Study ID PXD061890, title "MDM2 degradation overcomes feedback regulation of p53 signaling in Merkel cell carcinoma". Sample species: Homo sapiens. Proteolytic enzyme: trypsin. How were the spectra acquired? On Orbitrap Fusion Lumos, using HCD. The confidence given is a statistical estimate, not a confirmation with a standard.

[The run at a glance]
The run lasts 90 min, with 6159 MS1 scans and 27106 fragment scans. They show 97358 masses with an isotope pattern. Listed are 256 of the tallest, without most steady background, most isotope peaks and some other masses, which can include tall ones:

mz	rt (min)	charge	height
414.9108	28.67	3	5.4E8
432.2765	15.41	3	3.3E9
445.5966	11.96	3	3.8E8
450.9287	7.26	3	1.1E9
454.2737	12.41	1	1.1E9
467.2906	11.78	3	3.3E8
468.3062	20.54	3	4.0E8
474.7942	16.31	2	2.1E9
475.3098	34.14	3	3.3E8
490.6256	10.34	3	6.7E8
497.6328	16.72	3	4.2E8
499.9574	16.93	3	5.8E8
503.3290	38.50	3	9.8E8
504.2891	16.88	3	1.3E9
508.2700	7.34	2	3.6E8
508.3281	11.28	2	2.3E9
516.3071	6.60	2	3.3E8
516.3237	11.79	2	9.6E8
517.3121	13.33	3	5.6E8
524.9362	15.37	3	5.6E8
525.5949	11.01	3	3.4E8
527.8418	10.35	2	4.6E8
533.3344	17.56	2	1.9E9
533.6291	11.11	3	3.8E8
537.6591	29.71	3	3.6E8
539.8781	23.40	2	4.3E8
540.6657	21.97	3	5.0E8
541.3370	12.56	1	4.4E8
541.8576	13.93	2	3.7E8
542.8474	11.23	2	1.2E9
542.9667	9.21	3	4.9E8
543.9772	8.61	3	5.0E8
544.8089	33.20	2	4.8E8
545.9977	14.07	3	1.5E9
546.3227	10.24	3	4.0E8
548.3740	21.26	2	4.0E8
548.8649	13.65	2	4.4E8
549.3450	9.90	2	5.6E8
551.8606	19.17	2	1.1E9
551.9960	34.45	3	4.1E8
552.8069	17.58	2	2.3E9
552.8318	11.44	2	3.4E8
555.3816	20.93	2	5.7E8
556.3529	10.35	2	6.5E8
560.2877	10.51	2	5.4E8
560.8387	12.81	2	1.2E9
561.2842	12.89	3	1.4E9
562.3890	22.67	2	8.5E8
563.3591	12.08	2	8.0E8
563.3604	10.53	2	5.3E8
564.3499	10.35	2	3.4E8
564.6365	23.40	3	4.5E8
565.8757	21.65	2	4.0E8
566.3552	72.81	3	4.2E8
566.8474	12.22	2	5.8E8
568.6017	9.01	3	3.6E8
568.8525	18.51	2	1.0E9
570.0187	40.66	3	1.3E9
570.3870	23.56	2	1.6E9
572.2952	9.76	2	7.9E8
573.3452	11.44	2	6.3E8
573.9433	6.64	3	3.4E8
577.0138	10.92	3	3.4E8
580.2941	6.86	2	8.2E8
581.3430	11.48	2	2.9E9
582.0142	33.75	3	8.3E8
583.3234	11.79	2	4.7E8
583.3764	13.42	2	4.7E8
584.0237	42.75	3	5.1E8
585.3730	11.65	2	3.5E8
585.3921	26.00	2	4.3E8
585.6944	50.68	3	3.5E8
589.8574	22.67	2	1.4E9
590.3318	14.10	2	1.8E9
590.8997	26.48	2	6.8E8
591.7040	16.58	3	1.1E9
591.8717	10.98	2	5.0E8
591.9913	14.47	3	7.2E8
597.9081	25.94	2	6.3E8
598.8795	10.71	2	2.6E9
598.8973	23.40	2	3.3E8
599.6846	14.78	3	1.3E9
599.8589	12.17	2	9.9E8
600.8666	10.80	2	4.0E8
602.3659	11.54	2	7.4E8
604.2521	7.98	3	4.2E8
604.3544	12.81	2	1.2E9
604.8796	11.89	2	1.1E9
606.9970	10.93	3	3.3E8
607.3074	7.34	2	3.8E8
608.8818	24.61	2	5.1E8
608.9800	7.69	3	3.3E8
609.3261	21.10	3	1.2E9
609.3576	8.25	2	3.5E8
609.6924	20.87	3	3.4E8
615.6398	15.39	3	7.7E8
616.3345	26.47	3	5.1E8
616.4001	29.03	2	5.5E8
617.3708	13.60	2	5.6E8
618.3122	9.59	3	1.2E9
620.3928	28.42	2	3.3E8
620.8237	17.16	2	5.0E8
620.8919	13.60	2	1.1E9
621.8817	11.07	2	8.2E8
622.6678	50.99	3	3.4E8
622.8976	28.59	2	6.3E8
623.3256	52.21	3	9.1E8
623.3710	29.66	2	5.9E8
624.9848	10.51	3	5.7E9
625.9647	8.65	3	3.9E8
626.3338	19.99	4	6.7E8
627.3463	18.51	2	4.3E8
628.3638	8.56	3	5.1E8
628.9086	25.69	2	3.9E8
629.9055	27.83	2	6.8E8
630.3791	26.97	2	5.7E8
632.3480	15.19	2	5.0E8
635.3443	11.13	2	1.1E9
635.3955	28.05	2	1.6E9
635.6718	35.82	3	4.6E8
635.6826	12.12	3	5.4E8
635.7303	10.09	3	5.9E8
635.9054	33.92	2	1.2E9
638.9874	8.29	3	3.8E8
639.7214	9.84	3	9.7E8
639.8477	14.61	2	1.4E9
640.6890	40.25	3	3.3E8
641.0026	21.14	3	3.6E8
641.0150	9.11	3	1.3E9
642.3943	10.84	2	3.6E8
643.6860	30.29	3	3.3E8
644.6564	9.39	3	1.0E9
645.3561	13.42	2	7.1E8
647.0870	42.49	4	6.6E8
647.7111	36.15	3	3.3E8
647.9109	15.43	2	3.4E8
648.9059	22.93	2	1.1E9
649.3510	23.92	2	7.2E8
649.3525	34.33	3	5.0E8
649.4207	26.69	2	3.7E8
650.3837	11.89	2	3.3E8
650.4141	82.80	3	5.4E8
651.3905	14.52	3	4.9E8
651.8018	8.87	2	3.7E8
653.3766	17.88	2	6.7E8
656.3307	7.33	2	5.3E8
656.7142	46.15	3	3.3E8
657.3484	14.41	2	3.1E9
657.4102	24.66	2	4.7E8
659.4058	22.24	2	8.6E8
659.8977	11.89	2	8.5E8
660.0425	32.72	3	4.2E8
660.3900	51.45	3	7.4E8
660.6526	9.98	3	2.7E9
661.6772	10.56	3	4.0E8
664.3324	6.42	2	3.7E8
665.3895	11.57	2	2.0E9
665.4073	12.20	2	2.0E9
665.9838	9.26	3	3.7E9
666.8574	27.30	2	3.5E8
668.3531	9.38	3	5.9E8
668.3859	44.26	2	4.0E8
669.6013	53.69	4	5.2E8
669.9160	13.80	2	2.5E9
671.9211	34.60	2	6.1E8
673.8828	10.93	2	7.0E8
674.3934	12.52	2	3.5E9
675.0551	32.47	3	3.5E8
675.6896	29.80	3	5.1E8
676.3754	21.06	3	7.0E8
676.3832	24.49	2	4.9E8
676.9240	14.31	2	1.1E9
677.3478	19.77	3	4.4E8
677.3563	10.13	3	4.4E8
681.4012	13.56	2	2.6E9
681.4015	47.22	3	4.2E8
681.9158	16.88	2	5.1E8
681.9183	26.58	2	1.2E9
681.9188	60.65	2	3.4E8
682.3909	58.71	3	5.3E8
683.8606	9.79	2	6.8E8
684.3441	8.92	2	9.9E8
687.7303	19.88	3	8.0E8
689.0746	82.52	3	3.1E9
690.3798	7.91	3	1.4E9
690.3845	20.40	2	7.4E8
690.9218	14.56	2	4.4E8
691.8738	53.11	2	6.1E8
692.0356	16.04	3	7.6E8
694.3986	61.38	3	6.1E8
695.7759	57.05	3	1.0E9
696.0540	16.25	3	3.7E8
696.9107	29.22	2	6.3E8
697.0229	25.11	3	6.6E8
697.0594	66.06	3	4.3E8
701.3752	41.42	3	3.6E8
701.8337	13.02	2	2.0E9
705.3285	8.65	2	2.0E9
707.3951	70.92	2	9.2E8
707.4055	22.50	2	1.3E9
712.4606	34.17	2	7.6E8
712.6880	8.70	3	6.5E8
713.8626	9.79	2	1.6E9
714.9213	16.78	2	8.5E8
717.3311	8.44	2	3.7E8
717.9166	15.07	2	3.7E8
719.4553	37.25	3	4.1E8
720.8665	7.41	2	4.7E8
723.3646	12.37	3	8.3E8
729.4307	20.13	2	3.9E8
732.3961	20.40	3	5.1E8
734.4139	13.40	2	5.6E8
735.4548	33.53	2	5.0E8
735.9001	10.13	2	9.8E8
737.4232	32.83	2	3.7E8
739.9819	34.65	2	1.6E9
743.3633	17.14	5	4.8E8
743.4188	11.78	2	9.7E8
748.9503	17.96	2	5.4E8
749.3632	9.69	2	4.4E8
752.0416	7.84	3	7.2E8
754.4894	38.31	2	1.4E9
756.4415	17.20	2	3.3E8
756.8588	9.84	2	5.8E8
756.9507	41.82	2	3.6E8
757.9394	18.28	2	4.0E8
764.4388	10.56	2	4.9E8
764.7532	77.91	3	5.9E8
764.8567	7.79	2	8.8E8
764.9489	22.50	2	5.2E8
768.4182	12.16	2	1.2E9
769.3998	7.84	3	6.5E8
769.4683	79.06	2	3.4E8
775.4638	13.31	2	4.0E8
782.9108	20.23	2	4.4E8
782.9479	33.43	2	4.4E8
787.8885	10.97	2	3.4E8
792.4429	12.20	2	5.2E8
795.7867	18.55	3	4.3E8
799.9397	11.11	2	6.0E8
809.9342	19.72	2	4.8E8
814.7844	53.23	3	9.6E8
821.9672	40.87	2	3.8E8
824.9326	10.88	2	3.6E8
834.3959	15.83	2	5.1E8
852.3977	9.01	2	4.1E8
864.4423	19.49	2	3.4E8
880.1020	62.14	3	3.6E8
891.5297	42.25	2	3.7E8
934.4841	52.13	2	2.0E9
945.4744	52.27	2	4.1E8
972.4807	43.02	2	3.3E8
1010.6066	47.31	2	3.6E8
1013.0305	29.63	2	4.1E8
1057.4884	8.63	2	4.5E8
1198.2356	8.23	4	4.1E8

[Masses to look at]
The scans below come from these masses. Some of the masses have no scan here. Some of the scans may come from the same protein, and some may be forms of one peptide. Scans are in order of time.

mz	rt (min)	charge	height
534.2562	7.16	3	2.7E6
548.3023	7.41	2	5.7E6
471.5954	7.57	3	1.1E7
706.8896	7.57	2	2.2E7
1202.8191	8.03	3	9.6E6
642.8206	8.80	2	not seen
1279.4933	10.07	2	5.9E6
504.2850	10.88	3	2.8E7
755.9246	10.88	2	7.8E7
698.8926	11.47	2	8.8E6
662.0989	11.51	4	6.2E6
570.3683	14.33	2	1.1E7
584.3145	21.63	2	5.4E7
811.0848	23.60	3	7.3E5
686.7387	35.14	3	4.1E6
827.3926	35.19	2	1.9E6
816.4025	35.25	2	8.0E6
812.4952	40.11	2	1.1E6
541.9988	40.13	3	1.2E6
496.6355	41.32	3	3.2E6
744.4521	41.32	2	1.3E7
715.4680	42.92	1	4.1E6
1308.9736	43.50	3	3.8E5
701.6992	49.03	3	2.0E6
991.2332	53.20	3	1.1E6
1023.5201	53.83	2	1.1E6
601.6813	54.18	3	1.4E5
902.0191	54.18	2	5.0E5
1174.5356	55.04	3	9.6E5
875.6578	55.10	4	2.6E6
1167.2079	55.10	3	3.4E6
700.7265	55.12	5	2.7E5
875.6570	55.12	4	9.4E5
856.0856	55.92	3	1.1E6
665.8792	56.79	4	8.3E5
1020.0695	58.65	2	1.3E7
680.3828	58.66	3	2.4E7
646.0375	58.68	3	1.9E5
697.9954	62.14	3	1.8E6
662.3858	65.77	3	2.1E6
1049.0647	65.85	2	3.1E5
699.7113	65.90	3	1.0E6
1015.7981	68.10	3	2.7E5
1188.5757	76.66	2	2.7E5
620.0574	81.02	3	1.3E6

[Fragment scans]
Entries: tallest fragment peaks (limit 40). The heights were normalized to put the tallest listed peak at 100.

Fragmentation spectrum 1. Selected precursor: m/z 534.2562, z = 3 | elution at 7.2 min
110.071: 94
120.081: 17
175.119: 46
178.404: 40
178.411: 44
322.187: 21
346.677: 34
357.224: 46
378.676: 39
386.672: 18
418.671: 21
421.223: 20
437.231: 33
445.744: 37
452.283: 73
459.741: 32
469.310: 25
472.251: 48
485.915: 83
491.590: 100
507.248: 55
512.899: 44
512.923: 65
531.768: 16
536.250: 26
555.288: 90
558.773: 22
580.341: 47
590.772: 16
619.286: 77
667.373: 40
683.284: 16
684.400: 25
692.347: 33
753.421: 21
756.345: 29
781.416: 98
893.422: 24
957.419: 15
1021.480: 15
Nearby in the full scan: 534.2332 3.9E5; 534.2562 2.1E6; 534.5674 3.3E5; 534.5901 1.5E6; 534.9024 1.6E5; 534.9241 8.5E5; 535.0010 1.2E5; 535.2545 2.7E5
Shortlist:
1) (+304.21)-FQSNHM(+15.99)DM(+15.99)VR: 0.99
Peak annotations:
- 110.071: imm(H)
- 120.081: imm(F)
- 175.119: y1
- 357.224: y3-CH4SO
- 421.223: y3
- 452.283: b1
- 459.741: b5 2+
- 472.251: y4-CH4SO
- 512.923: p-CH4SO 3+
- 536.250: y4
- 580.341: b2
- 590.772: b7 2+
- 619.286: y5-CH4SO
- 667.373: b3
- 683.284: y5
- 753.421: a4
- 756.345: y6-CH4SO
- 781.416: b4
- 957.419: y8-CH4SO

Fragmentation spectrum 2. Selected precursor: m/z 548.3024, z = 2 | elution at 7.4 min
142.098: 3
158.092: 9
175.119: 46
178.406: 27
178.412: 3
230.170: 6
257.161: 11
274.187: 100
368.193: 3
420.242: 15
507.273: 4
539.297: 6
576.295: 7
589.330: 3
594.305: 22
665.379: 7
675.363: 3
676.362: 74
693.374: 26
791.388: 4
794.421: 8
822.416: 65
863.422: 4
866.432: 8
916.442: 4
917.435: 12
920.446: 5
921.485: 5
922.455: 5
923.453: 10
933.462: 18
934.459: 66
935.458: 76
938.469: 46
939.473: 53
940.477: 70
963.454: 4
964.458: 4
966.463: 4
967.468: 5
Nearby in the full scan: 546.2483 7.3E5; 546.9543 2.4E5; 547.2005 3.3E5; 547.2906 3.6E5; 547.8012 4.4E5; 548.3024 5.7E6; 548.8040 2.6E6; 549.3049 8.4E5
Shortlist:
1) (+304.21)-DSSVEVR: 0.99
Peak annotations:
- 158.092: y1-NH3
- 175.119: y1
- 257.161: y2-NH3
- 274.187: y2
- 420.242: b1
- 507.273: b2
- 539.297: p-H2O 2+
- 576.295: b3-H2O
- 589.330: y5
- 594.305: b3
- 665.379: a4
- 675.363: b4-H2O
- 676.362: y6
- 693.374: b4
- 794.421: a5
- 822.416: b5
- 921.485: b6

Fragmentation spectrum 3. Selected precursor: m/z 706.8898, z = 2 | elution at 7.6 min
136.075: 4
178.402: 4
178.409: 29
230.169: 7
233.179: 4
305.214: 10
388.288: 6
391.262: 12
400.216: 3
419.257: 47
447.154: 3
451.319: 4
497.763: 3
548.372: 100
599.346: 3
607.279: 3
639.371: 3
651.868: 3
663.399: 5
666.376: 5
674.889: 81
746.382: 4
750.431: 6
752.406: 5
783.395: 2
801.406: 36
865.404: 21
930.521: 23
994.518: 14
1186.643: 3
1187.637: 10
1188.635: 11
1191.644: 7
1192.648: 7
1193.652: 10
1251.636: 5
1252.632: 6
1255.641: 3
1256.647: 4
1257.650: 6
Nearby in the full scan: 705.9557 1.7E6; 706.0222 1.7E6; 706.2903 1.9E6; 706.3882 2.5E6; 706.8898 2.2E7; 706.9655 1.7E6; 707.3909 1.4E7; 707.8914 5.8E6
Shortlist:
1) (+304.21)-NPM(+15.99)SDPK(+304.21): 0.99
Peak annotations:
- 305.214: intact tag
- 391.262: a1
- 419.257: b1
- 447.154: int PM(+15.99)SD
- 451.319: y1
- 497.763: y6 2+
- 548.372: y2
- 599.346: b3-CH4SO
- 663.399: y3
- 674.889: p-CH4SO 2+
- 750.431: y4
- 801.406: b5-CH4SO
- 865.404: b5
- 930.521: y6-CH4SO
- 994.518: y6

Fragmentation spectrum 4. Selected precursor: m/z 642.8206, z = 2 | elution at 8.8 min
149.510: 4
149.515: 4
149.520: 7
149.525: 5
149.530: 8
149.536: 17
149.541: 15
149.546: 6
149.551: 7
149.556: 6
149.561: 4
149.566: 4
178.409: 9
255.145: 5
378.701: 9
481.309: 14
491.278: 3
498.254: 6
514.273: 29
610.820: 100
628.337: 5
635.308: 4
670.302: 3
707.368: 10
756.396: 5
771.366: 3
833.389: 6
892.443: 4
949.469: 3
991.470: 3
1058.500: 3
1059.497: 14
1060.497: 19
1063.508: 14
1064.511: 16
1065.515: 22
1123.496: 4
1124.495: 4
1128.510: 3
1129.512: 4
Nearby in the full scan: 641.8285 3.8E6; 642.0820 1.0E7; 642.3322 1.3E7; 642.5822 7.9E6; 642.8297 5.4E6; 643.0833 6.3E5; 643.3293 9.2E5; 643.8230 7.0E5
Shortlist:
1) (+304.21)-M(+15.99)FGDAGGGPR: 0.60
Peak annotations:
- 255.145: y2-NH3
- 514.273: y6
- 610.820: p-CH4SO 2+
- 628.337: a3
- 707.368: b4-CH4SO
- 771.366: b4
- 833.389: y9
- 892.443: b7-CH4SO
- 949.469: b8-CH4SO

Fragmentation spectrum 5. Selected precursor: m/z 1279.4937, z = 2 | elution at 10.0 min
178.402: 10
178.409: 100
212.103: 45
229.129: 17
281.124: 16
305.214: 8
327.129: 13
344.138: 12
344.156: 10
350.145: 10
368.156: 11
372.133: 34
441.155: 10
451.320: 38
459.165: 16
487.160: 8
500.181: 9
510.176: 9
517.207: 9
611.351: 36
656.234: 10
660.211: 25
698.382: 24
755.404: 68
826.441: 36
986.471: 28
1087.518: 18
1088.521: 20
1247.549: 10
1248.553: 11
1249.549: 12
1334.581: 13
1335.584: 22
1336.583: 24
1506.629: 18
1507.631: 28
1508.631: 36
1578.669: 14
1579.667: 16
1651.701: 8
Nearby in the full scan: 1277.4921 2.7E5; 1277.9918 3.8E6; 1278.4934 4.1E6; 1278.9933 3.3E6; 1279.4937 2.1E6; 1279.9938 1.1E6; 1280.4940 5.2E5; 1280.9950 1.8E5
Shortlist: unknown

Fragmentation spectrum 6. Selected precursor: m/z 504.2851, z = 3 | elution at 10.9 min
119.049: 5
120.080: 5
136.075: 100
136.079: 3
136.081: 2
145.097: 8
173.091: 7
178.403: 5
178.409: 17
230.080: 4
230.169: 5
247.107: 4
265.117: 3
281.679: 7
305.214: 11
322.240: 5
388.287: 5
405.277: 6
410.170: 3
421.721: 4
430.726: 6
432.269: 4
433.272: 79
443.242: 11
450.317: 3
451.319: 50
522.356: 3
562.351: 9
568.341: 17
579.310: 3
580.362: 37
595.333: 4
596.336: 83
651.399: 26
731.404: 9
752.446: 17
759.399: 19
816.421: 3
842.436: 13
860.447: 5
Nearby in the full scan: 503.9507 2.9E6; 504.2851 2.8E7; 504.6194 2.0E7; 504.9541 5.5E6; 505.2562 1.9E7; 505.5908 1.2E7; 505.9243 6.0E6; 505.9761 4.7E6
Shortlist:
1) (+304.21)-QYYTAEK(+304.21): 0.99
Peak annotations:
- 136.075: imm(Y)
- 145.097: int TA-CO
- 173.091: int TA
- 247.107: int YT-H2O
- 265.117: int YT
- 281.679: y2-H2O 2+
- 305.214: intact tag
- 405.277: a1
- 433.272: b1
- 451.319: y1
- 562.351: y2-H2O
- 568.341: a2
- 579.310: b2-NH3
- 580.362: y2
- 596.336: b2
- 651.399: y3
- 731.404: a3
- 752.446: y4
- 759.399: b3
- 842.436: b4-H2O
- 860.447: b4

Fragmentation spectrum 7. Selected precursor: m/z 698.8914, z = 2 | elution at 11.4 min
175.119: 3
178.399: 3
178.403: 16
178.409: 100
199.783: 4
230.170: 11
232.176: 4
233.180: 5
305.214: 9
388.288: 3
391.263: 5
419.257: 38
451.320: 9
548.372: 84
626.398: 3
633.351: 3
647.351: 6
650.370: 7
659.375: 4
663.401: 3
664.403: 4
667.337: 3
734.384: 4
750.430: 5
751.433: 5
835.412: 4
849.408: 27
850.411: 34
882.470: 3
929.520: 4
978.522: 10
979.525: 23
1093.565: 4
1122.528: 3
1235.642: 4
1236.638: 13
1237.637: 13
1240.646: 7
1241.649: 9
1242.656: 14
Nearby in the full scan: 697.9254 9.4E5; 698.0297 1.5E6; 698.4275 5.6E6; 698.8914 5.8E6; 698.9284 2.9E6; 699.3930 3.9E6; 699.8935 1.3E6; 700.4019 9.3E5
Compared with scan 3, the neutral mass is about 16.00 Da lighter. Shared peaks include scan 3's b1, y1, y2, y3 and y4. Shifted by that mass: that scan's b5 to 849.408, y6 to 978.522.
Shortlist:
1) (+304.21)-NPMSDPK(+304.21): 0.99
Peak annotations:
- 305.214: intact tag
- 391.263: a1
- 419.257: b1
- 451.320: y1
- 548.372: y2
- 647.351: b3
- 663.401: y3
- 734.384: b4
- 750.430: y4
- 849.408: b5
- 978.522: y6

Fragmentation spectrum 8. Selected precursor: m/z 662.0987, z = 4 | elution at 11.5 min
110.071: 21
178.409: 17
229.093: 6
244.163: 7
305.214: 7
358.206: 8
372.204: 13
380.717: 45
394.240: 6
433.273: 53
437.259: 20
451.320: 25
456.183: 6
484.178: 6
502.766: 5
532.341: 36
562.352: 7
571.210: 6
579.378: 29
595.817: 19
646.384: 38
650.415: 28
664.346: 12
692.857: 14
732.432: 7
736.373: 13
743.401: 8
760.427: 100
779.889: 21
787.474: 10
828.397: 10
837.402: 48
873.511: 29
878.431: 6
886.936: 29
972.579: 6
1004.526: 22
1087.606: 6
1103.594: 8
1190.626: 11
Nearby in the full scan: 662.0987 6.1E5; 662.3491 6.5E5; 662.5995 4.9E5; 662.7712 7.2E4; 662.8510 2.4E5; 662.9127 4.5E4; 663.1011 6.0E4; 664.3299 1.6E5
Shortlist:
1) (+304.21)-QVNNLVDSSGHSVGC(+57.02)HAQK(+304.21): 0.99
Peak annotations:
- 110.071: imm(H)
- 229.093: int NN
- 305.214: intact tag
- 394.240: y4 2+
- 433.273: b1
- 451.320: y1
- 502.766: y6 2+
- 532.341: b2
- 562.352: y2-NH3
- 579.378: y2
- 595.817: y8 2+
- 646.384: b3
- 650.415: y3
- 664.346: y9 2+
- 692.857: y10 2+
- 732.432: a4
- 736.373: y11 2+
- 743.401: b4-NH3
- 760.427: b4
- 779.889: y12 2+
- 787.474: y4
- 828.397: y13-H2O 2+
- 837.402: y13 2+
- 873.511: b5
- 878.431: y14-NH3 2+
- 886.936: y14 2+
- 972.579: b6
- 1004.526: y6
- 1087.606: b7
- 1103.594: y7
- 1190.626: y8

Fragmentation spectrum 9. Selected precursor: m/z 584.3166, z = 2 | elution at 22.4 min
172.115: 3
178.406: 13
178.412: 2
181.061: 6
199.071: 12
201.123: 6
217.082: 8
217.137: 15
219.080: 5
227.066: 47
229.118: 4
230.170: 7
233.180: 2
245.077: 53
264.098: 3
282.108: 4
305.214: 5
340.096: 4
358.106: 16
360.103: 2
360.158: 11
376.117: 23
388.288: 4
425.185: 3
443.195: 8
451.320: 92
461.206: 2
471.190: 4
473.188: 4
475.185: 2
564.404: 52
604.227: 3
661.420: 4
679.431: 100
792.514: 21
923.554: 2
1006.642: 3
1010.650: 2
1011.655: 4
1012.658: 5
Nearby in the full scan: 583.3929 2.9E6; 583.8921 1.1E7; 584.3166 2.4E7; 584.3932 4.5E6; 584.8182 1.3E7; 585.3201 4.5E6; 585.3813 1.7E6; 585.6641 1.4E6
Shortlist:
1) EDMIDIK(+304.21): 0.99
Peak annotations:
- 201.123: int ID-CO
- 217.082: a2
- 227.066: b2-H2O
- 229.118: int ID
- 245.077: b2
- 305.214: intact tag
- 358.106: b3-H2O
- 360.158: int DMI
- 376.117: b3
- 451.320: y1
- 471.190: b4-H2O
- 475.185: int DMID
- 564.404: y2
- 604.227: b5
- 661.420: y3-H2O
- 679.431: y3
- 792.514: y4
- 923.554: y5

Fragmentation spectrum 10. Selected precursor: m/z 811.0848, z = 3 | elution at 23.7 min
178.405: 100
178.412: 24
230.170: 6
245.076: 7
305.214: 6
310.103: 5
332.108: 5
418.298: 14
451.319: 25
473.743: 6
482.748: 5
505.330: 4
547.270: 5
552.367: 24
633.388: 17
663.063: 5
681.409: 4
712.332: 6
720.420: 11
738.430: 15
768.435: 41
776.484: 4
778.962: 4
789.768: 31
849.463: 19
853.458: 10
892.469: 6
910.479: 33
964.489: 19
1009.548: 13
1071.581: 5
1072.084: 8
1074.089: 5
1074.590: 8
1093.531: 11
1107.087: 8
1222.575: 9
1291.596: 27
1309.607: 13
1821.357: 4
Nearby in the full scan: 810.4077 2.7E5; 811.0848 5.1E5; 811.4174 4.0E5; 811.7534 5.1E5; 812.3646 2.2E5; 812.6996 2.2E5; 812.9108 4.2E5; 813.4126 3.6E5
Shortlist:
1) (+304.21)-ISQSEDEESIVGDGETK(+304.21): 0.99
Peak annotations:
- 245.076: int ED
- 305.214: intact tag
- 332.108: int SED
- 418.298: b1
- 451.319: y1
- 505.330: b2
- 552.367: y2
- 633.388: b3
- 681.409: y3
- 720.420: b4
- 738.430: y4
- 849.463: b5
- 853.458: y5
- 892.469: y6-H2O
- 910.479: y6
- 964.489: b6
- 1009.548: y7
- 1093.531: b7
- 1222.575: b8
- 1291.596: b9-H2O
- 1309.607: b9

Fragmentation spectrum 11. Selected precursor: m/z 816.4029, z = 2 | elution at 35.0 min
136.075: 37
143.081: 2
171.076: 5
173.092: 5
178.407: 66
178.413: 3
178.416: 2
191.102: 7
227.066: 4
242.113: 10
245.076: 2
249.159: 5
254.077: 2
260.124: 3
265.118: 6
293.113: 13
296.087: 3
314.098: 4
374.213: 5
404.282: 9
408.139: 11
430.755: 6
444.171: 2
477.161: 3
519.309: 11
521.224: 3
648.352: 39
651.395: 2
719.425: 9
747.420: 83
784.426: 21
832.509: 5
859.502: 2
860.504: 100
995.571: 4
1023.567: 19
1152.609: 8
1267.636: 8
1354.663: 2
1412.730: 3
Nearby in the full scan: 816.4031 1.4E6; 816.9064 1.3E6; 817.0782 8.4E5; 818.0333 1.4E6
Shortlist:
1) (+304.21)-VDEVLYEDSSTA: 0.99
Peak annotations:
- 136.075: imm(Y)
- 173.092: y2-H2O
- 191.102: y2
- 227.066: int DE-H2O
- 245.076: int DE
- 260.124: y3-H2O
- 265.118: int YE-CO
- 293.113: int YE
- 404.282: b1
- 408.139: int YED
- 519.309: b2
- 521.224: int LYED
- 648.352: b3
- 719.425: a4
- 747.420: b4
- 832.509: a5
- 860.504: b5
- 995.571: a6
- 1023.567: b6
- 1152.609: b7
- 1267.636: b8
- 1354.663: b9

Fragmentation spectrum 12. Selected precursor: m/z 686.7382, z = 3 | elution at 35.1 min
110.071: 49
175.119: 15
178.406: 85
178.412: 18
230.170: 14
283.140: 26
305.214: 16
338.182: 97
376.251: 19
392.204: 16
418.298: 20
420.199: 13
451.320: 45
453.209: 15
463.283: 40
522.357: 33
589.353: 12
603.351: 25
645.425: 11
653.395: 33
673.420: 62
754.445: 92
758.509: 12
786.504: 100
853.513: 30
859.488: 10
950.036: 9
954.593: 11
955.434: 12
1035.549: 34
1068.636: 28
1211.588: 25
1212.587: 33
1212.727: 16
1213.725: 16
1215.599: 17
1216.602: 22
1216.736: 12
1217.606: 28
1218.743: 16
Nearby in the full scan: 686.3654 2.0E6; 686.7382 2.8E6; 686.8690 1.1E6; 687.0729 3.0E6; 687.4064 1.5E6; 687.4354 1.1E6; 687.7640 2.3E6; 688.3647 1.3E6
Shortlist:
1) (+304.21)-ASPLLPANHVTMAK(+304.21): 0.99
Peak annotations:
- 110.071: imm(H)
- 283.140: int PAN
- 305.214: intact tag
- 338.182: int HVT
- 376.251: b1
- 420.199: int PANH
- 451.320: y1
- 463.283: b2
- 522.357: y2
- 603.351: b9 2+
- 645.425: a4
- 653.395: y3
- 673.420: b4
- 754.445: y4
- 758.509: a5
- 786.504: b5
- 853.513: y5
- 954.593: b7
- 1068.636: b8

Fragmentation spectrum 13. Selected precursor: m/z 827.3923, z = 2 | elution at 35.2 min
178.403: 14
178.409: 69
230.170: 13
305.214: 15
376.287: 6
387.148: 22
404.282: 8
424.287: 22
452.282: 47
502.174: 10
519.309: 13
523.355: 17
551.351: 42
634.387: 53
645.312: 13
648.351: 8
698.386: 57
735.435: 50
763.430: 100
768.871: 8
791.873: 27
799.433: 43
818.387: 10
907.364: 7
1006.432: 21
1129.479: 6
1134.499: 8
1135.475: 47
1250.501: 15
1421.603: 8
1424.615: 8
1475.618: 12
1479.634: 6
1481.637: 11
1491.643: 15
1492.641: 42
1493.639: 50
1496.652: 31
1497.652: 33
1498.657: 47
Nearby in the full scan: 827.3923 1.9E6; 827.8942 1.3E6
Shortlist:
1) (+304.21)-VDEVLYEDSSTA plus a sodium ion in place of a proton (+21.982 Da), site not determined: 0.40
Peak annotations:
- 305.214: intact tag
- 376.287: a1
- 404.282: b1
- 502.174: y5
- 519.309: b2
- 648.351: b3
- 818.387: p-H2O 2+
- 907.364: y8
- 1006.432: y9
- 1135.475: y10
- 1250.501: y11

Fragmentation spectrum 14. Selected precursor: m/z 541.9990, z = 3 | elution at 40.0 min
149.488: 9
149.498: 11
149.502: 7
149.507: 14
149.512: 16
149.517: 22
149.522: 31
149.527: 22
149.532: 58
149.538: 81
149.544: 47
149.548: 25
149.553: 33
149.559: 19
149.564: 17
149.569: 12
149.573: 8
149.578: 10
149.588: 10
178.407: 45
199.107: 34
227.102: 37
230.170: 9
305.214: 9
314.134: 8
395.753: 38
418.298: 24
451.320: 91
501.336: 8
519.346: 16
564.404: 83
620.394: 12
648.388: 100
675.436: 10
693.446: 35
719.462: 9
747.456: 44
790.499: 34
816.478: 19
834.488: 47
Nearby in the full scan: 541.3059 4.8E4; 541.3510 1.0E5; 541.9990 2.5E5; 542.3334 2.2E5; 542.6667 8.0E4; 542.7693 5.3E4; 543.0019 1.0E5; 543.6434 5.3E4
Shortlist:
1) (+304.21)-LTEVSPELK(+304.21): 0.99
Peak annotations:
- 199.107: int PE-CO
- 227.102: int PE
- 305.214: intact tag
- 314.134: int SPE
- 395.753: y4 2+
- 418.298: b1
- 451.320: y1
- 501.336: b2-H2O
- 519.346: b2
- 564.404: y2
- 620.394: a3
- 648.388: b3
- 675.436: y3-H2O
- 693.446: y3
- 719.462: a4
- 747.456: b4
- 790.499: y4
- 816.478: b5-H2O
- 834.488: b5

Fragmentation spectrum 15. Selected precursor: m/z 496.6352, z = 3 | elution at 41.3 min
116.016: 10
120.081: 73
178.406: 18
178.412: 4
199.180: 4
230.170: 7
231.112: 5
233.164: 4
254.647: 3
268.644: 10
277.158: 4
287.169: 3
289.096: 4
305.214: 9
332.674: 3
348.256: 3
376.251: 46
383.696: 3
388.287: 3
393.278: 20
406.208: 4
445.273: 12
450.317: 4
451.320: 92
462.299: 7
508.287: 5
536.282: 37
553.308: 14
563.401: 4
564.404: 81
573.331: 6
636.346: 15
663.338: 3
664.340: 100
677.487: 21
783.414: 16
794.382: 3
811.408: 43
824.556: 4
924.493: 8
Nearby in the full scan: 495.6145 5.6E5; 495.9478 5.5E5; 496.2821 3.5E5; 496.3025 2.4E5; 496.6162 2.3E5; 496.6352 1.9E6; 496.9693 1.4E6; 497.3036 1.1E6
Shortlist:
1) (+304.21)-AC(+57.02)QFLIK(+304.21): 0.99
Peak annotations:
- 120.081: imm(F)
- 289.096: int C(+57.02)Q
- 305.214: intact tag
- 348.256: a1
- 376.251: b1
- 451.320: y1
- 508.287: a2
- 536.282: b2
- 564.404: y2
- 636.346: a3
- 664.340: b3
- 677.487: y3
- 783.414: a4
- 794.382: b4-NH3
- 811.408: b4
- 824.556: y4
- 924.493: b5

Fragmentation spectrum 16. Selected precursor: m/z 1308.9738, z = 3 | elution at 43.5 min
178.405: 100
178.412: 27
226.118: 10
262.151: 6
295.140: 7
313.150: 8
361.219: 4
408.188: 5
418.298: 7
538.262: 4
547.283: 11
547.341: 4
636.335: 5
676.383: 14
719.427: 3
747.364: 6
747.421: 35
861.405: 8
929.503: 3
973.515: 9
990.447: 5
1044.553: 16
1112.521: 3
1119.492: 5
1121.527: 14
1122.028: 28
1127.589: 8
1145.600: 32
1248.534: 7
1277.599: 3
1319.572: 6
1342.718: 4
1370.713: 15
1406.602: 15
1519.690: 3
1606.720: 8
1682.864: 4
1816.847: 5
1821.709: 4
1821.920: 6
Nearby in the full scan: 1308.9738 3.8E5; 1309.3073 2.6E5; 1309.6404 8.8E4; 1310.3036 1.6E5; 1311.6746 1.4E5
Shortlist:
1) (+304.21)-IEEAPEATPQPSQPGPSSPISLSAEEENAEGEVSR with an M+1 precursor: 0.99
Peak annotations:
- 226.118: int PQ
- 262.151: y2
- 295.140: int QPS-H2O
- 313.150: int QPS
- 361.219: y3
- 418.298: b1
- 538.262: int PQPSQ
- 547.283: y5
- 547.341: b2
- 676.383: b3
- 719.427: a4
- 747.364: y7
- 747.421: b4
- 861.405: y8
- 973.515: b6
- 990.447: y9
- 1044.553: b7
- 1112.521: y22-H2O 2+
- 1119.492: y10
- 1121.527: y22 2+
- 1122.028: y22 2+ iso1
- 1127.589: b8-H2O
- 1145.600: b8
- 1248.534: y11
- 1277.599: y25 2+
- 1319.572: y12
- 1342.718: a10
- 1370.713: b10
- 1406.602: y13
- 1519.690: y14
- 1606.720: y15
- 1682.864: b13
- 1816.847: y17

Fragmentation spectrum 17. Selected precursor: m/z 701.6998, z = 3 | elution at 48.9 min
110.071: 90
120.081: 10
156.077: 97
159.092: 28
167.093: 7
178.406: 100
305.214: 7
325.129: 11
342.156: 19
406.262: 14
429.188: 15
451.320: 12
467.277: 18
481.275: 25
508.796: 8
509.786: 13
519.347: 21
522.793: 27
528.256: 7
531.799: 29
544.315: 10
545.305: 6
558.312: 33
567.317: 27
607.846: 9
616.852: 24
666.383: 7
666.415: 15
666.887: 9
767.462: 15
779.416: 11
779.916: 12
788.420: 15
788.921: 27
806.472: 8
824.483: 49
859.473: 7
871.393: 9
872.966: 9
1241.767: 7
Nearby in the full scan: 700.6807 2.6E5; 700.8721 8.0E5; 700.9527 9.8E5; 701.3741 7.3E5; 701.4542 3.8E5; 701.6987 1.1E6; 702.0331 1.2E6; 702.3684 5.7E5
Shortlist:
1) (+304.21)-TIFTGHTAVVEDVSWH: 0.99
Peak annotations:
- 110.071: imm(H)
- 120.081: imm(F)
- 156.077: y1
- 159.092: imm(W)
- 305.214: intact tag
- 342.156: y2
- 406.262: b1
- 429.188: y3
- 481.275: b6 2+
- 519.347: b2
- 522.793: b7-H2O 2+
- 528.256: y4
- 531.799: b7 2+
- 558.312: b8-H2O 2+
- 567.317: b8 2+
- 607.846: b9-H2O 2+
- 616.852: b9 2+
- 666.383: b10 2+
- 666.415: b3
- 666.887: b10 2+ iso1
- 767.462: b4
- 779.416: b12-H2O 2+
- 779.916: b12-H2O 2+ iso1
- 788.420: b12 2+
- 788.921: b12 2+ iso1
- 806.472: b5-H2O
- 824.483: b5
- 871.393: y7

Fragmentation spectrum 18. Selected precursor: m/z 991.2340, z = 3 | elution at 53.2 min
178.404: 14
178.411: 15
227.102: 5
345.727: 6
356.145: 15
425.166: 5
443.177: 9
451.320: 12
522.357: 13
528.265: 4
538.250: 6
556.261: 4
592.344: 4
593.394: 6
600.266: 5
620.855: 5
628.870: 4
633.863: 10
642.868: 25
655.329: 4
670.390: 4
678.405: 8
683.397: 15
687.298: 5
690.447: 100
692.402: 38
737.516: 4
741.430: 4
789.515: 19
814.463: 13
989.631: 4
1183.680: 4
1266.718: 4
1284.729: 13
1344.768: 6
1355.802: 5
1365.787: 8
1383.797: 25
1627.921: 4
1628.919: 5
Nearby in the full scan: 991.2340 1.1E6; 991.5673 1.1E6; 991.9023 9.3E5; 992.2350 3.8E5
Shortlist:
1) (+304.21)-K(+304.21)SEETTVPFPEESIVPAAK(+304.21): 0.99
Peak annotations:
- 227.102: int PE
- 345.727: y4 2+
- 356.145: int PEE
- 443.177: int PEES
- 451.320: y1
- 522.357: y2
- 556.261: int PEESI
- 592.344: b5 2+
- 593.394: y3
- 600.266: int PFPEE
- 633.863: b6-H2O 2+
- 642.868: b6 2+
- 655.329: int PEESIV
- 683.397: b7-H2O 2+
- 687.298: int PFPEES
- 690.447: y4
- 692.402: b7 2+
- 737.516: b1
- 789.515: y5
- 814.463: b9 2+
- 989.631: y7
- 1183.680: b5
- 1266.718: b6-H2O
- 1284.729: b6
- 1344.768: y10
- 1355.802: a7
- 1365.787: b7-H2O
- 1383.797: b7
- 1627.921: b9
- 1628.919: b9 iso1

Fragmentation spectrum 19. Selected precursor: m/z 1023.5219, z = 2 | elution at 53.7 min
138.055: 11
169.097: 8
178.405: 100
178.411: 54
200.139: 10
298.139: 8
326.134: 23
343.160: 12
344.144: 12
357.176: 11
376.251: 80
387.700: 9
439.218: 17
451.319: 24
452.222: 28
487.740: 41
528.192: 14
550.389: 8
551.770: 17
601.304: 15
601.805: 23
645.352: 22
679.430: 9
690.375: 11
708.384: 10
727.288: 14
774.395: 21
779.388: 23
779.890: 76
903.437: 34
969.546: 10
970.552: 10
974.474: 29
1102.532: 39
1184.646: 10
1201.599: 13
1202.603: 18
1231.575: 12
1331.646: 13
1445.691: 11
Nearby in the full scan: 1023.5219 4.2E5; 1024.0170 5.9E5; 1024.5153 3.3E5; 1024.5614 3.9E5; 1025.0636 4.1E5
Shortlist: no confident match

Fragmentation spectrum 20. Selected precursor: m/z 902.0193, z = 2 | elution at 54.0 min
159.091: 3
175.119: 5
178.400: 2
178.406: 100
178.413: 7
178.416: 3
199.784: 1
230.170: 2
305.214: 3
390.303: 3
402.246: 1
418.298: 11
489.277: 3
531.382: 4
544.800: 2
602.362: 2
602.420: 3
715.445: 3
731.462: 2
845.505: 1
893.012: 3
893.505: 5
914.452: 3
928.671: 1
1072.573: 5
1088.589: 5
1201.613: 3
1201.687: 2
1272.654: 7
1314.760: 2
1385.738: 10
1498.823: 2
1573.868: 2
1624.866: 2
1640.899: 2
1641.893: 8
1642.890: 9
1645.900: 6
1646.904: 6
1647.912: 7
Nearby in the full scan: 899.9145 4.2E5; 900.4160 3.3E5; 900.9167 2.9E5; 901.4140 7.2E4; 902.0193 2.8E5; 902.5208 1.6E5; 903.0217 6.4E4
Shortlist:
1) (+304.21)-LLAENNEIISNIR: 0.99
Peak annotations:
- 175.119: y1
- 305.214: intact tag
- 390.303: a1
- 402.246: y3
- 418.298: b1
- 489.277: y4
- 531.382: b2
- 602.362: y5
- 602.420: b3
- 715.445: y6
- 731.462: b4
- 845.505: b5
- 893.012: p-H2O 2+
- 893.505: p-NH3 2+
- 1072.573: y9
- 1088.589: b7
- 1201.613: y10
- 1272.654: y11
- 1314.760: b9
- 1385.738: y12

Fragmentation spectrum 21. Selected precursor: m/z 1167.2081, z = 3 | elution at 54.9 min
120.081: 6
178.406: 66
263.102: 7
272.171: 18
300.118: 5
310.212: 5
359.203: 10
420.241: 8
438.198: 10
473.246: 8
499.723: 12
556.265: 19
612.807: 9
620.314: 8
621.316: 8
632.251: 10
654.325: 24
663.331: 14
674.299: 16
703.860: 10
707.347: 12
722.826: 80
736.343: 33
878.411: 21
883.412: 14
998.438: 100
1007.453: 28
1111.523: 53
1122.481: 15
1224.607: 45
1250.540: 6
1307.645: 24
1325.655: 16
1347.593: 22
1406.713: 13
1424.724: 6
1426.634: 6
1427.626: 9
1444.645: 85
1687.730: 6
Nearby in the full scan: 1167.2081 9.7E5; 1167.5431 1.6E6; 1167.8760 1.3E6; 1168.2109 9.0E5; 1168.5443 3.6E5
Shortlist:
1) (+304.21)-DNSDFDLLTVSETANEPPQDEGNSFNSPR: 0.99
Peak annotations:
- 120.081: imm(F)
- 263.102: int DF
- 272.171: y2
- 359.203: y3
- 420.241: b1
- 438.198: int NEPP
- 473.246: y4
- 620.314: y5
- 621.316: b3
- 674.299: y12 2+
- 707.347: y6
- 722.826: y13 2+
- 736.343: b4
- 878.411: y8
- 883.412: b5
- 998.438: b6
- 1007.453: y9
- 1111.523: b7
- 1122.481: y10
- 1224.607: b8
- 1250.540: y11
- 1307.645: b9-H2O
- 1325.655: b9
- 1347.593: y12
- 1406.713: b10-H2O
- 1424.724: b10
- 1426.634: y13-H2O
- 1427.626: y13-NH3
- 1444.645: y13
- 1687.730: y15

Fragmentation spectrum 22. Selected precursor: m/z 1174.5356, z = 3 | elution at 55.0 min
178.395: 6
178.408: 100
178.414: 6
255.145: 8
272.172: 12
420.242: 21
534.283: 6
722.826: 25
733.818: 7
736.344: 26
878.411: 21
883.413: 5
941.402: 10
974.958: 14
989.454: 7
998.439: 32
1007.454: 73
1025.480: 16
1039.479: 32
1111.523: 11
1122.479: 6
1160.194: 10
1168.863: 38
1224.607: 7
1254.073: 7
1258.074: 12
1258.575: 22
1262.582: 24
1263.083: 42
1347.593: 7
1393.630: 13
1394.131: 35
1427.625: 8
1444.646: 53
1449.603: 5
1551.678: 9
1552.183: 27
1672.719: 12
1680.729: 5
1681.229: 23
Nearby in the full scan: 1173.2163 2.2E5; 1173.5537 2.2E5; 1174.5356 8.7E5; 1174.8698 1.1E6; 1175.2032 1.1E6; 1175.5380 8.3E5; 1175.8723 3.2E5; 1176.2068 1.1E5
Shortlist:
1) (+304.21)-DNSDFDLLTVSETANEPPQDEGNSFNSPR with a sodium ion in place of a proton (+21.982 Da); the site is not settled: 0.40
Peak annotations:
- 255.145: y2-NH3
- 272.172: y2
- 420.242: b1
- 534.283: b2
- 722.826: y13 2+
- 736.344: b4
- 878.411: y8
- 883.413: b5
- 998.439: b6
- 1007.454: y9
- 1111.523: b7
- 1122.479: y10
- 1168.863: p-NH3 3+
- 1224.607: b8
- 1254.073: y23-NH3 2+
- 1262.582: y23 2+
- 1263.083: y23 2+ iso1
- 1347.593: y12
- 1393.630: y25 2+
- 1394.131: y25 2+ iso1
- 1427.625: y13-NH3
- 1444.646: y13
- 1551.678: y28 2+
- 1552.183: y28 2+ iso1

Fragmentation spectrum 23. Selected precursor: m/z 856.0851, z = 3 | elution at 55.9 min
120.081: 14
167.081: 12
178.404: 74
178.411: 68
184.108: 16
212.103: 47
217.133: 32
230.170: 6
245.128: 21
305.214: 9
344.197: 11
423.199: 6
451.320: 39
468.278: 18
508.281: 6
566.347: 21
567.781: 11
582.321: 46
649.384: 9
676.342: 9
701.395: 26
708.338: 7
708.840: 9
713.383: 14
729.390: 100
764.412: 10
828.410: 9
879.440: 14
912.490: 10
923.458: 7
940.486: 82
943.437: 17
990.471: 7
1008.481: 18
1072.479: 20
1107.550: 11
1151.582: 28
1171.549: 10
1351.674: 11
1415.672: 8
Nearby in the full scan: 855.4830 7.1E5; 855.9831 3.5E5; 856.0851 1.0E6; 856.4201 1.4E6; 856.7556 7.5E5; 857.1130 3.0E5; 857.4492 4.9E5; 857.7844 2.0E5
Shortlist:
1) (+304.21)-YNFPNPNPFVEDDM(+15.99)DK(+304.21): 0.99
Peak annotations:
- 120.081: imm(F)
- 184.108: int PN-CO
- 212.103: int PN
- 217.133: int FP-CO
- 245.128: int FP
- 305.214: intact tag
- 344.197: int PFV
- 423.199: int PNPN
- 451.320: y1
- 468.278: b1
- 566.347: y2
- 582.321: b2
- 649.384: y3-CH4SO
- 676.342: y9-CH4SO 2+
- 701.395: a3
- 708.338: y9 2+
- 708.840: y9 2+ iso1
- 713.383: y3
- 729.390: b3
- 764.412: y4-CH4SO
- 828.410: y4
- 879.440: y5-CH4SO
- 912.490: a5
- 923.458: b5-NH3
- 940.486: b5
- 943.437: y5
- 1008.481: y6-CH4SO
- 1072.479: y6
- 1107.550: y7-CH4SO
- 1151.582: b7
- 1171.549: y7
- 1351.674: y9-CH4SO
- 1415.672: y9

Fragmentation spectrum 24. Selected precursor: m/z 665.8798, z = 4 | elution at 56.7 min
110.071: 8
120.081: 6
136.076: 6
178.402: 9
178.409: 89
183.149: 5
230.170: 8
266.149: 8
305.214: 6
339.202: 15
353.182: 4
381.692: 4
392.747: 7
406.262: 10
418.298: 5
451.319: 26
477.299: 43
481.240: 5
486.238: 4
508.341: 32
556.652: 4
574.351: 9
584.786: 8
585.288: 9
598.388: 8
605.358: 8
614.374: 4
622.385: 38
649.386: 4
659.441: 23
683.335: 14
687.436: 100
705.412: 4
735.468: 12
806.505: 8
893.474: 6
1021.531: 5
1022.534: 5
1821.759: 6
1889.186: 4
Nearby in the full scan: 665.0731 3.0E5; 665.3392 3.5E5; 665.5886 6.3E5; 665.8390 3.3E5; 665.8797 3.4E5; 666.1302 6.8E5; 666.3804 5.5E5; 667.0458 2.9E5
Shortlist:
1) (+304.21)-TAPLPPASQTTPLQM(+15.99)ALNGK(+304.21): 0.85
Peak annotations:
- 266.149: int PPA
- 305.214: intact tag
- 339.202: int PLQ
- 353.182: int PPAS
- 406.262: b1
- 451.319: y1
- 477.299: b2
- 481.240: int PPASQ
- 486.238: int PLQM(+15.99)
- 508.341: y2
- 574.351: b3
- 605.358: y3-NH3
- 622.385: y3
- 659.441: a4
- 687.436: b4
- 735.468: y4
- 806.505: y5

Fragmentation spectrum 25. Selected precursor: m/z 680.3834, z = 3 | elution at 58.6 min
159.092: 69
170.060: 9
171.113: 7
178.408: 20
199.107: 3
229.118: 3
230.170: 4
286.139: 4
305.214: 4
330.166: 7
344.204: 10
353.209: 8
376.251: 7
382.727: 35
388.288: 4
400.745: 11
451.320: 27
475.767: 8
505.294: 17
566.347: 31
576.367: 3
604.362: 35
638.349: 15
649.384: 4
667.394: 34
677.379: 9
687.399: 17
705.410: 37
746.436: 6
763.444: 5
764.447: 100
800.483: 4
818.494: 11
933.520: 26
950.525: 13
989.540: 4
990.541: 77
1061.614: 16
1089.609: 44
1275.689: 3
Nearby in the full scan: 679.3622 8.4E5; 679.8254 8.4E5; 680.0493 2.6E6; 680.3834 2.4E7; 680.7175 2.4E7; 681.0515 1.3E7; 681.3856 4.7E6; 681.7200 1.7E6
Shortlist:
1) (+304.21)-AEVTLDGVWPTDK(+304.21): 0.99
Peak annotations:
- 159.092: imm(W)
- 171.113: int PT-CO
- 199.107: int PT
- 229.118: int EV
- 286.139: int LDG
- 305.214: intact tag
- 330.166: int EVT
- 376.251: b1
- 382.727: y4 2+
- 451.320: y1
- 475.767: y5 2+
- 505.294: b2
- 566.347: y2
- 576.367: a3
- 604.362: b3
- 649.384: y3-H2O
- 667.394: y3
- 687.399: b4-H2O
- 705.410: b4
- 746.436: y4-H2O
- 764.447: y4
- 800.483: b5-H2O
- 818.494: b5
- 933.520: b6
- 950.525: y5
- 990.541: b7
- 1061.614: a8
- 1089.609: b8
- 1275.689: b9

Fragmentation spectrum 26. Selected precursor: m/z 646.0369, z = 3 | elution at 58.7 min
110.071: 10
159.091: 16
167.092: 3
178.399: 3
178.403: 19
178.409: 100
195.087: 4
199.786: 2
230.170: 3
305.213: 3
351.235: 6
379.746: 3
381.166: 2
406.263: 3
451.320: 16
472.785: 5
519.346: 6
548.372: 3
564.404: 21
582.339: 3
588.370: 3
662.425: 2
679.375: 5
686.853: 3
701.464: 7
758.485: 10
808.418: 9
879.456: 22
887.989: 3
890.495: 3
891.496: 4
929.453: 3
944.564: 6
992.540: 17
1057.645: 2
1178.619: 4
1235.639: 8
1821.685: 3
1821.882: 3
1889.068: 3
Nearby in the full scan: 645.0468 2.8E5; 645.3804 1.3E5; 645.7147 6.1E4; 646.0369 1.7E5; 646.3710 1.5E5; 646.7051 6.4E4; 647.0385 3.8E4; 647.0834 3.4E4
Shortlist:
1) (+304.21)-TLC(+57.02)EALWGHLK(+304.21): 0.99
Peak annotations:
- 110.071: imm(H)
- 159.091: imm(W)
- 167.092: int GH-CO
- 195.087: int GH
- 305.213: intact tag
- 351.235: y3 2+
- 379.746: y4 2+
- 381.166: int WGH
- 406.263: b1
- 451.320: y1
- 472.785: y5 2+
- 519.346: b2
- 564.404: y2
- 679.375: b3
- 686.853: b9 2+
- 701.464: y3
- 758.485: y4
- 808.418: b4
- 879.456: b5
- 944.564: y5
- 992.540: b6
- 1057.645: y6
- 1178.619: b7
- 1235.639: b8

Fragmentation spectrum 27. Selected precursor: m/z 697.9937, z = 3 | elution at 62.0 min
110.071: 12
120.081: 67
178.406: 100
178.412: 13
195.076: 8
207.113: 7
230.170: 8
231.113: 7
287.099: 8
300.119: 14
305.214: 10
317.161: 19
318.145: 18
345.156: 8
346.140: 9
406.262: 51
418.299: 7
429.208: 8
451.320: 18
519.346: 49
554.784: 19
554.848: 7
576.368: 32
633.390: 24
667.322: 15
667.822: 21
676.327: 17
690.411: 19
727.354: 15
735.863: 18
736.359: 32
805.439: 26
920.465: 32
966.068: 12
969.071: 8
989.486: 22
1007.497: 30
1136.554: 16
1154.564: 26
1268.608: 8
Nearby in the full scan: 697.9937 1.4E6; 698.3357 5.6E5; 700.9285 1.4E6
Shortlist: not identified

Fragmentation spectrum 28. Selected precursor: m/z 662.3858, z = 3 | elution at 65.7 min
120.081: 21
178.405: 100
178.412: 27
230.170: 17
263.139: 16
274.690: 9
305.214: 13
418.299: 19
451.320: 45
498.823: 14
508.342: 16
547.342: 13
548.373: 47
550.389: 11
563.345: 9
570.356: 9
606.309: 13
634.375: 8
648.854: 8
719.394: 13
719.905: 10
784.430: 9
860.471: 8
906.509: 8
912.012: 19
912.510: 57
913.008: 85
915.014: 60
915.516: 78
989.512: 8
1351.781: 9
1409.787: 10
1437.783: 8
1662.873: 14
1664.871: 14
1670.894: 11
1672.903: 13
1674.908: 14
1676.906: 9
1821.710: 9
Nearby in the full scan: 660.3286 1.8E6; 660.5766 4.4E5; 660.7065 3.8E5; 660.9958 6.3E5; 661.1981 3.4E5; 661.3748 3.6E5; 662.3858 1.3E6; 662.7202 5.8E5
Shortlist: none found

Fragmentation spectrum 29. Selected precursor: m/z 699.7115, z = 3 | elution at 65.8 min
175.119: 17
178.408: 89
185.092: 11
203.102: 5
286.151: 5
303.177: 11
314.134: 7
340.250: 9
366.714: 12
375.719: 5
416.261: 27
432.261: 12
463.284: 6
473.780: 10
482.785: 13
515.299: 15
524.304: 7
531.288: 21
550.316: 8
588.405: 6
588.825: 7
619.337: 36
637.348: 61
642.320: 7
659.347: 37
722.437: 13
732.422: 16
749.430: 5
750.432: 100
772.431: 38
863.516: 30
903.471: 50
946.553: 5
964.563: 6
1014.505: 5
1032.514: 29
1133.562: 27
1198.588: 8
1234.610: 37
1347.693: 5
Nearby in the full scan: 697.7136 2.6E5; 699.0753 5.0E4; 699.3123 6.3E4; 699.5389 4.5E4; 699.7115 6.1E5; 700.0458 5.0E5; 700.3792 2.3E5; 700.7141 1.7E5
Shortlist:
1) (+304.21)-SASSLITTEMLQDIQR: 0.99
Peak annotations:
- 175.119: y1
- 185.092: int TT-H2O
- 203.102: int TT
- 286.151: y2-NH3
- 303.177: y2
- 416.261: y3
- 463.284: b2
- 531.288: y4
- 550.316: b3
- 619.337: b4-H2O
- 637.348: b4
- 642.320: y5-NH3
- 659.347: y5
- 722.437: a5
- 732.422: b5-H2O
- 750.432: b5
- 772.431: y6
- 863.516: b6
- 903.471: y7
- 946.553: b7-H2O
- 964.563: b7
- 1014.505: y8-H2O
- 1032.514: y8
- 1133.562: y9
- 1234.610: y10
- 1347.693: y11

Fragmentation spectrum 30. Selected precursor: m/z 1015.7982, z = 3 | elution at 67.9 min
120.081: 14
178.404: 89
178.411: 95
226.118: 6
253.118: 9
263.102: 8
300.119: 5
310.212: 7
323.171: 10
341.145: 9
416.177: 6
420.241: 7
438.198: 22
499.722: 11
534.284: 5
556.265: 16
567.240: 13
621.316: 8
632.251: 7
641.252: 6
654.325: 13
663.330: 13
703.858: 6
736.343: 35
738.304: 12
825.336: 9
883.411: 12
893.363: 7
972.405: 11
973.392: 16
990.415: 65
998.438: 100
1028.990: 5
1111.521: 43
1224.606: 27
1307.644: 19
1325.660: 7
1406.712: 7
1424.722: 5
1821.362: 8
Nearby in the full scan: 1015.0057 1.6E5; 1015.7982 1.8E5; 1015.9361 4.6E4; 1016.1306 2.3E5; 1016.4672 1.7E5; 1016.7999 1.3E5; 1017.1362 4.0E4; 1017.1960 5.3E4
Compared with scan 21, this peptide measures about 454.23 Da lighter. The peaks in common include that scan's b3, b4, b5, b6, b7, b8, b9 and b10. Shifted by that mass: scan 21's y6 to 253.118 (y2 here), y12 to 893.363 (y8 here), y13 to 990.415 (y9 here).
Shortlist:
1) (+304.21)-DNSDFDLLTVSETANEPPQDEGNSF: 0.99
Peak annotations:
- 120.081: imm(F)
- 226.118: int PQ
- 253.118: y2
- 263.102: int DF
- 323.171: int PPQ
- 341.145: int NEP
- 416.177: int ETAN
- 420.241: b1
- 438.198: int NEPP
- 534.284: b2
- 567.240: int PPQDE
- 621.316: b3
- 641.252: int PQDEGN
- 736.343: b4
- 883.411: b5
- 893.363: y8
- 972.405: y9-H2O
- 973.392: y9-NH3
- 990.415: y9
- 998.438: b6
- 1111.521: b7
- 1224.606: b8
- 1307.644: b9-H2O
- 1325.660: b9
- 1406.712: b10-H2O
- 1424.722: b10

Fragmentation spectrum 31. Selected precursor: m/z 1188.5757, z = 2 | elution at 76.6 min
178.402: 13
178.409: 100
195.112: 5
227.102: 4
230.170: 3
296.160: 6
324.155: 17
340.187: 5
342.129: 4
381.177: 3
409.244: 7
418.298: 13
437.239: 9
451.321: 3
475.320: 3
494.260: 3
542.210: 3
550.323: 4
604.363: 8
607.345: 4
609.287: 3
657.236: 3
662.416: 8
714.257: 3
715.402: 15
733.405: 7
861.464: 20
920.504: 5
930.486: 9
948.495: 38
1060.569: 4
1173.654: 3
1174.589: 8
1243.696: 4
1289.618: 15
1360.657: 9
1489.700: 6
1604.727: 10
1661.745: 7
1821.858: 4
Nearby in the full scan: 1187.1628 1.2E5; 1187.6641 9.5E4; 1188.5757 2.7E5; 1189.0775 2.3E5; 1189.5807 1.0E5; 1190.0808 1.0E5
Shortlist:
1) (+304.21)-IGEEQSPEDAEDGPPELLF: 0.99
Peak annotations:
- 195.112: int PP
- 227.102: int PE
- 324.155: int PPE
- 340.187: int PEL
- 342.129: int PED
- 381.177: int GPPE
- 418.298: b1
- 437.239: int PPEL
- 475.320: b2
- 542.210: int PEDAE
- 550.323: int PPELL
- 604.363: b3
- 657.236: int PEDAED
- 715.402: y6
- 733.405: b4
- 861.464: b5
- 920.504: a6
- 930.486: b6-H2O
- 948.495: b6
- 1174.589: b8
- 1289.618: b9
- 1360.657: b10
- 1489.700: b11
- 1604.727: b12
- 1661.745: b13

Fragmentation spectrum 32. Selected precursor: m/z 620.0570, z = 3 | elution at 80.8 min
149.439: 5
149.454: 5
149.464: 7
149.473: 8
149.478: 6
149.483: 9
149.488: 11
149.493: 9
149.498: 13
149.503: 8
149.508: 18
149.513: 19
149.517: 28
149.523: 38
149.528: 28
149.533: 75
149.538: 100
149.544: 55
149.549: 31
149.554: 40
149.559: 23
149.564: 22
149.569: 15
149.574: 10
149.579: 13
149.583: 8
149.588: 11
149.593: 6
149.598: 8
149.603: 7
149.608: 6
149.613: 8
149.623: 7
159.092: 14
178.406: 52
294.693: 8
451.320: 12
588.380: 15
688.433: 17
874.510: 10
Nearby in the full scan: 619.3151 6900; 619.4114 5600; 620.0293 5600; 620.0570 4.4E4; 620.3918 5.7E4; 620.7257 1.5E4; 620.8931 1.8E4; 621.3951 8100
Shortlist:
1) (+304.21)-VGLNWLALVHK(+304.21): 0.90
Peak annotations:
- 159.092: imm(W)
- 294.693: y2 2+
- 451.320: y1
- 588.380: y2
- 688.433: b4
- 874.510: b5

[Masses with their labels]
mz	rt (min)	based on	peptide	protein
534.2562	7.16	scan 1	(+304.21)-FQSNHM(+15.99)DM(+15.99)VR	MTHFS
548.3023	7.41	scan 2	(+304.21)-DSSVEVR	EIF3D
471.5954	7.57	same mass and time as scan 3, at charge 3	(+304.21)-NPM(+15.99)SDPK(+304.21)	NUP98
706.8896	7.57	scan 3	(+304.21)-NPM(+15.99)SDPK(+304.21)	NUP98
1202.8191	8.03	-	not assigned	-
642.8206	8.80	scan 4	(+304.21)-M(+15.99)FGDAGGGPR (uncertain)	SMARCAD1, if the peptide is right
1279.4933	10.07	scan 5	not assigned	-
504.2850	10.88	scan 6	(+304.21)-QYYTAEK(+304.21)	SMARCAD1
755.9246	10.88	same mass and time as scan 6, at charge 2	(+304.21)-QYYTAEK(+304.21)	SMARCAD1
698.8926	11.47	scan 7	(+304.21)-NPMSDPK(+304.21)	NUP98
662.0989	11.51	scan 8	(+304.21)-QVNNLVDSSGHSVGC(+57.02)HAQK(+304.21)	NPAT
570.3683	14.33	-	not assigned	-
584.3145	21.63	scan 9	EDMIDIK(+304.21)	RAB6A
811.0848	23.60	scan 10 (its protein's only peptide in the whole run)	(+304.21)-ISQSEDEESIVGDGETK(+304.21)	SNN (rests on one peptide)
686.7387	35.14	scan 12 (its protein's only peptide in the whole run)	(+304.21)-ASPLLPANHVTMAK(+304.21)	IARS2 (rests on one peptide)
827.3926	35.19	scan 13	(+304.21)-VDEVLYEDSSTA plus a sodium ion in place of a proton (+21.982 Da), site not determined (only a guess)	MTHFS, if the peptide is right
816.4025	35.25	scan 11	(+304.21)-VDEVLYEDSSTA	MTHFS
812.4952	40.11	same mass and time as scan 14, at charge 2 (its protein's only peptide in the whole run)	(+304.21)-LTEVSPELK(+304.21)	SHOX2 (rests on one peptide)
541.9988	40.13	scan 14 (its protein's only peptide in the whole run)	(+304.21)-LTEVSPELK(+304.21)	SHOX2 (rests on one peptide)
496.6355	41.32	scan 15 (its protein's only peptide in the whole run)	(+304.21)-AC(+57.02)QFLIK(+304.21)	ERCC3 (rests on one peptide)
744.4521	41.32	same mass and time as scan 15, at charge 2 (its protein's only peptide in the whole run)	(+304.21)-AC(+57.02)QFLIK(+304.21)	ERCC3 (rests on one peptide)
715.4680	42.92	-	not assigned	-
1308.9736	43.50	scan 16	(+304.21)-IEEAPEATPQPSQPGPSSPISLSAEEENAEGEVSR with an M+1 precursor	SMARCAD1
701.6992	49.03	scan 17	(+304.21)-TIFTGHTAVVEDVSWH	RBBP4
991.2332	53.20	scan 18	(+304.21)-K(+304.21)SEETTVPFPEESIVPAAK(+304.21)	NPAT
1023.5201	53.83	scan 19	not assigned	-
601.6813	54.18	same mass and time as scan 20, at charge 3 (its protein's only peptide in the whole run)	(+304.21)-LLAENNEIISNIR	MAN2A1 (rests on one peptide)
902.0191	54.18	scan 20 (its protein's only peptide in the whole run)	(+304.21)-LLAENNEIISNIR	MAN2A1 (rests on one peptide)
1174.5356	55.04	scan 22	(+304.21)-DNSDFDLLTVSETANEPPQDEGNSFNSPR plus a sodium ion in place of a proton (+21.982 Da), site not determined (only a guess)	EIF3D, if the peptide is right
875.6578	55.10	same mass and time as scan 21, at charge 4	(+304.21)-DNSDFDLLTVSETANEPPQDEGNSFNSPR	EIF3D
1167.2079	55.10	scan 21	(+304.21)-DNSDFDLLTVSETANEPPQDEGNSFNSPR	EIF3D
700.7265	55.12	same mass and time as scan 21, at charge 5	(+304.21)-DNSDFDLLTVSETANEPPQDEGNSFNSPR	EIF3D
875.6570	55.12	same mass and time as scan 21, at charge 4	(+304.21)-DNSDFDLLTVSETANEPPQDEGNSFNSPR	EIF3D
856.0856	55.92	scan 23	(+304.21)-YNFPNPNPFVEDDM(+15.99)DK(+304.21)	EIF3D
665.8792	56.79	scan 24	(+304.21)-TAPLPPASQTTPLQM(+15.99)ALNGK(+304.21)	NUP98
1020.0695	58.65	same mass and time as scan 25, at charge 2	(+304.21)-AEVTLDGVWPTDK(+304.21)	NUP98
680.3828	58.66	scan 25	(+304.21)-AEVTLDGVWPTDK(+304.21)	NUP98
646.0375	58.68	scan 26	(+304.21)-TLC(+57.02)EALWGHLK(+304.21)	NUP98
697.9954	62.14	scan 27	not assigned	-
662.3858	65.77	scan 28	not assigned	-
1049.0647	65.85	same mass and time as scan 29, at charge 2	(+304.21)-SASSLITTEMLQDIQR	NPAT
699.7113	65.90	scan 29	(+304.21)-SASSLITTEMLQDIQR	NPAT
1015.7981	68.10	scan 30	(+304.21)-DNSDFDLLTVSETANEPPQDEGNSF	EIF3D
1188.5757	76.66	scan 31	(+304.21)-IGEEQSPEDAEDGPPELLF	RBBP4
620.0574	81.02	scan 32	(+304.21)-VGLNWLALVHK(+304.21)	SMARCAD1

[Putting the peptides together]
- Scans 1 and 11: 2 peptides of 5-formyltetrahydrofolate cyclo-ligase (MTHFS, P49914). These scans cover residues 85-94 and 192-203 of its 203 residues. Scan 13 may belong here too.
- Scans 2, 21, 23 and 30: 4 peptides of Eukaryotic translation initiation factor 3 subunit D (EIF3D, O15371). These scans cover residues 159-165, 282-310 and 335-350 of its 548 residues. Scan 22 may belong here too.
- Scans 3, 7, 24, 25 and 26: 4 peptides of Nuclear pore complex protein Nup98-Nup96 (NUP98, P52948). These scans cover residues 521-527, 819-831, 906-925 and 1274-1284 of its 1817 residues.
- Scans 6, 16 and 32: 3 peptides of SWI/SNF-related matrix-associated actin-dependent regulator of chromatin subfamily A containing DEAD/H box 1 (SMARCAD1, Q9H4L7). These scans cover residues 17-51, 503-513 and 790-796 of its 1026 residues. Scan 4 may belong here too.
- Scans 8, 18 and 29: 3 peptides of Protein NPAT (NPAT, Q14207). These scans cover residues 1006-1024, 1039-1057 and 1237-1252 of its 1427 residues.
- Scans 17 and 31: 2 peptides of Histone-binding protein RBBP4 (RBBP4, Q09028). These scans cover residues 221-236 and 350-368 of its 425 residues.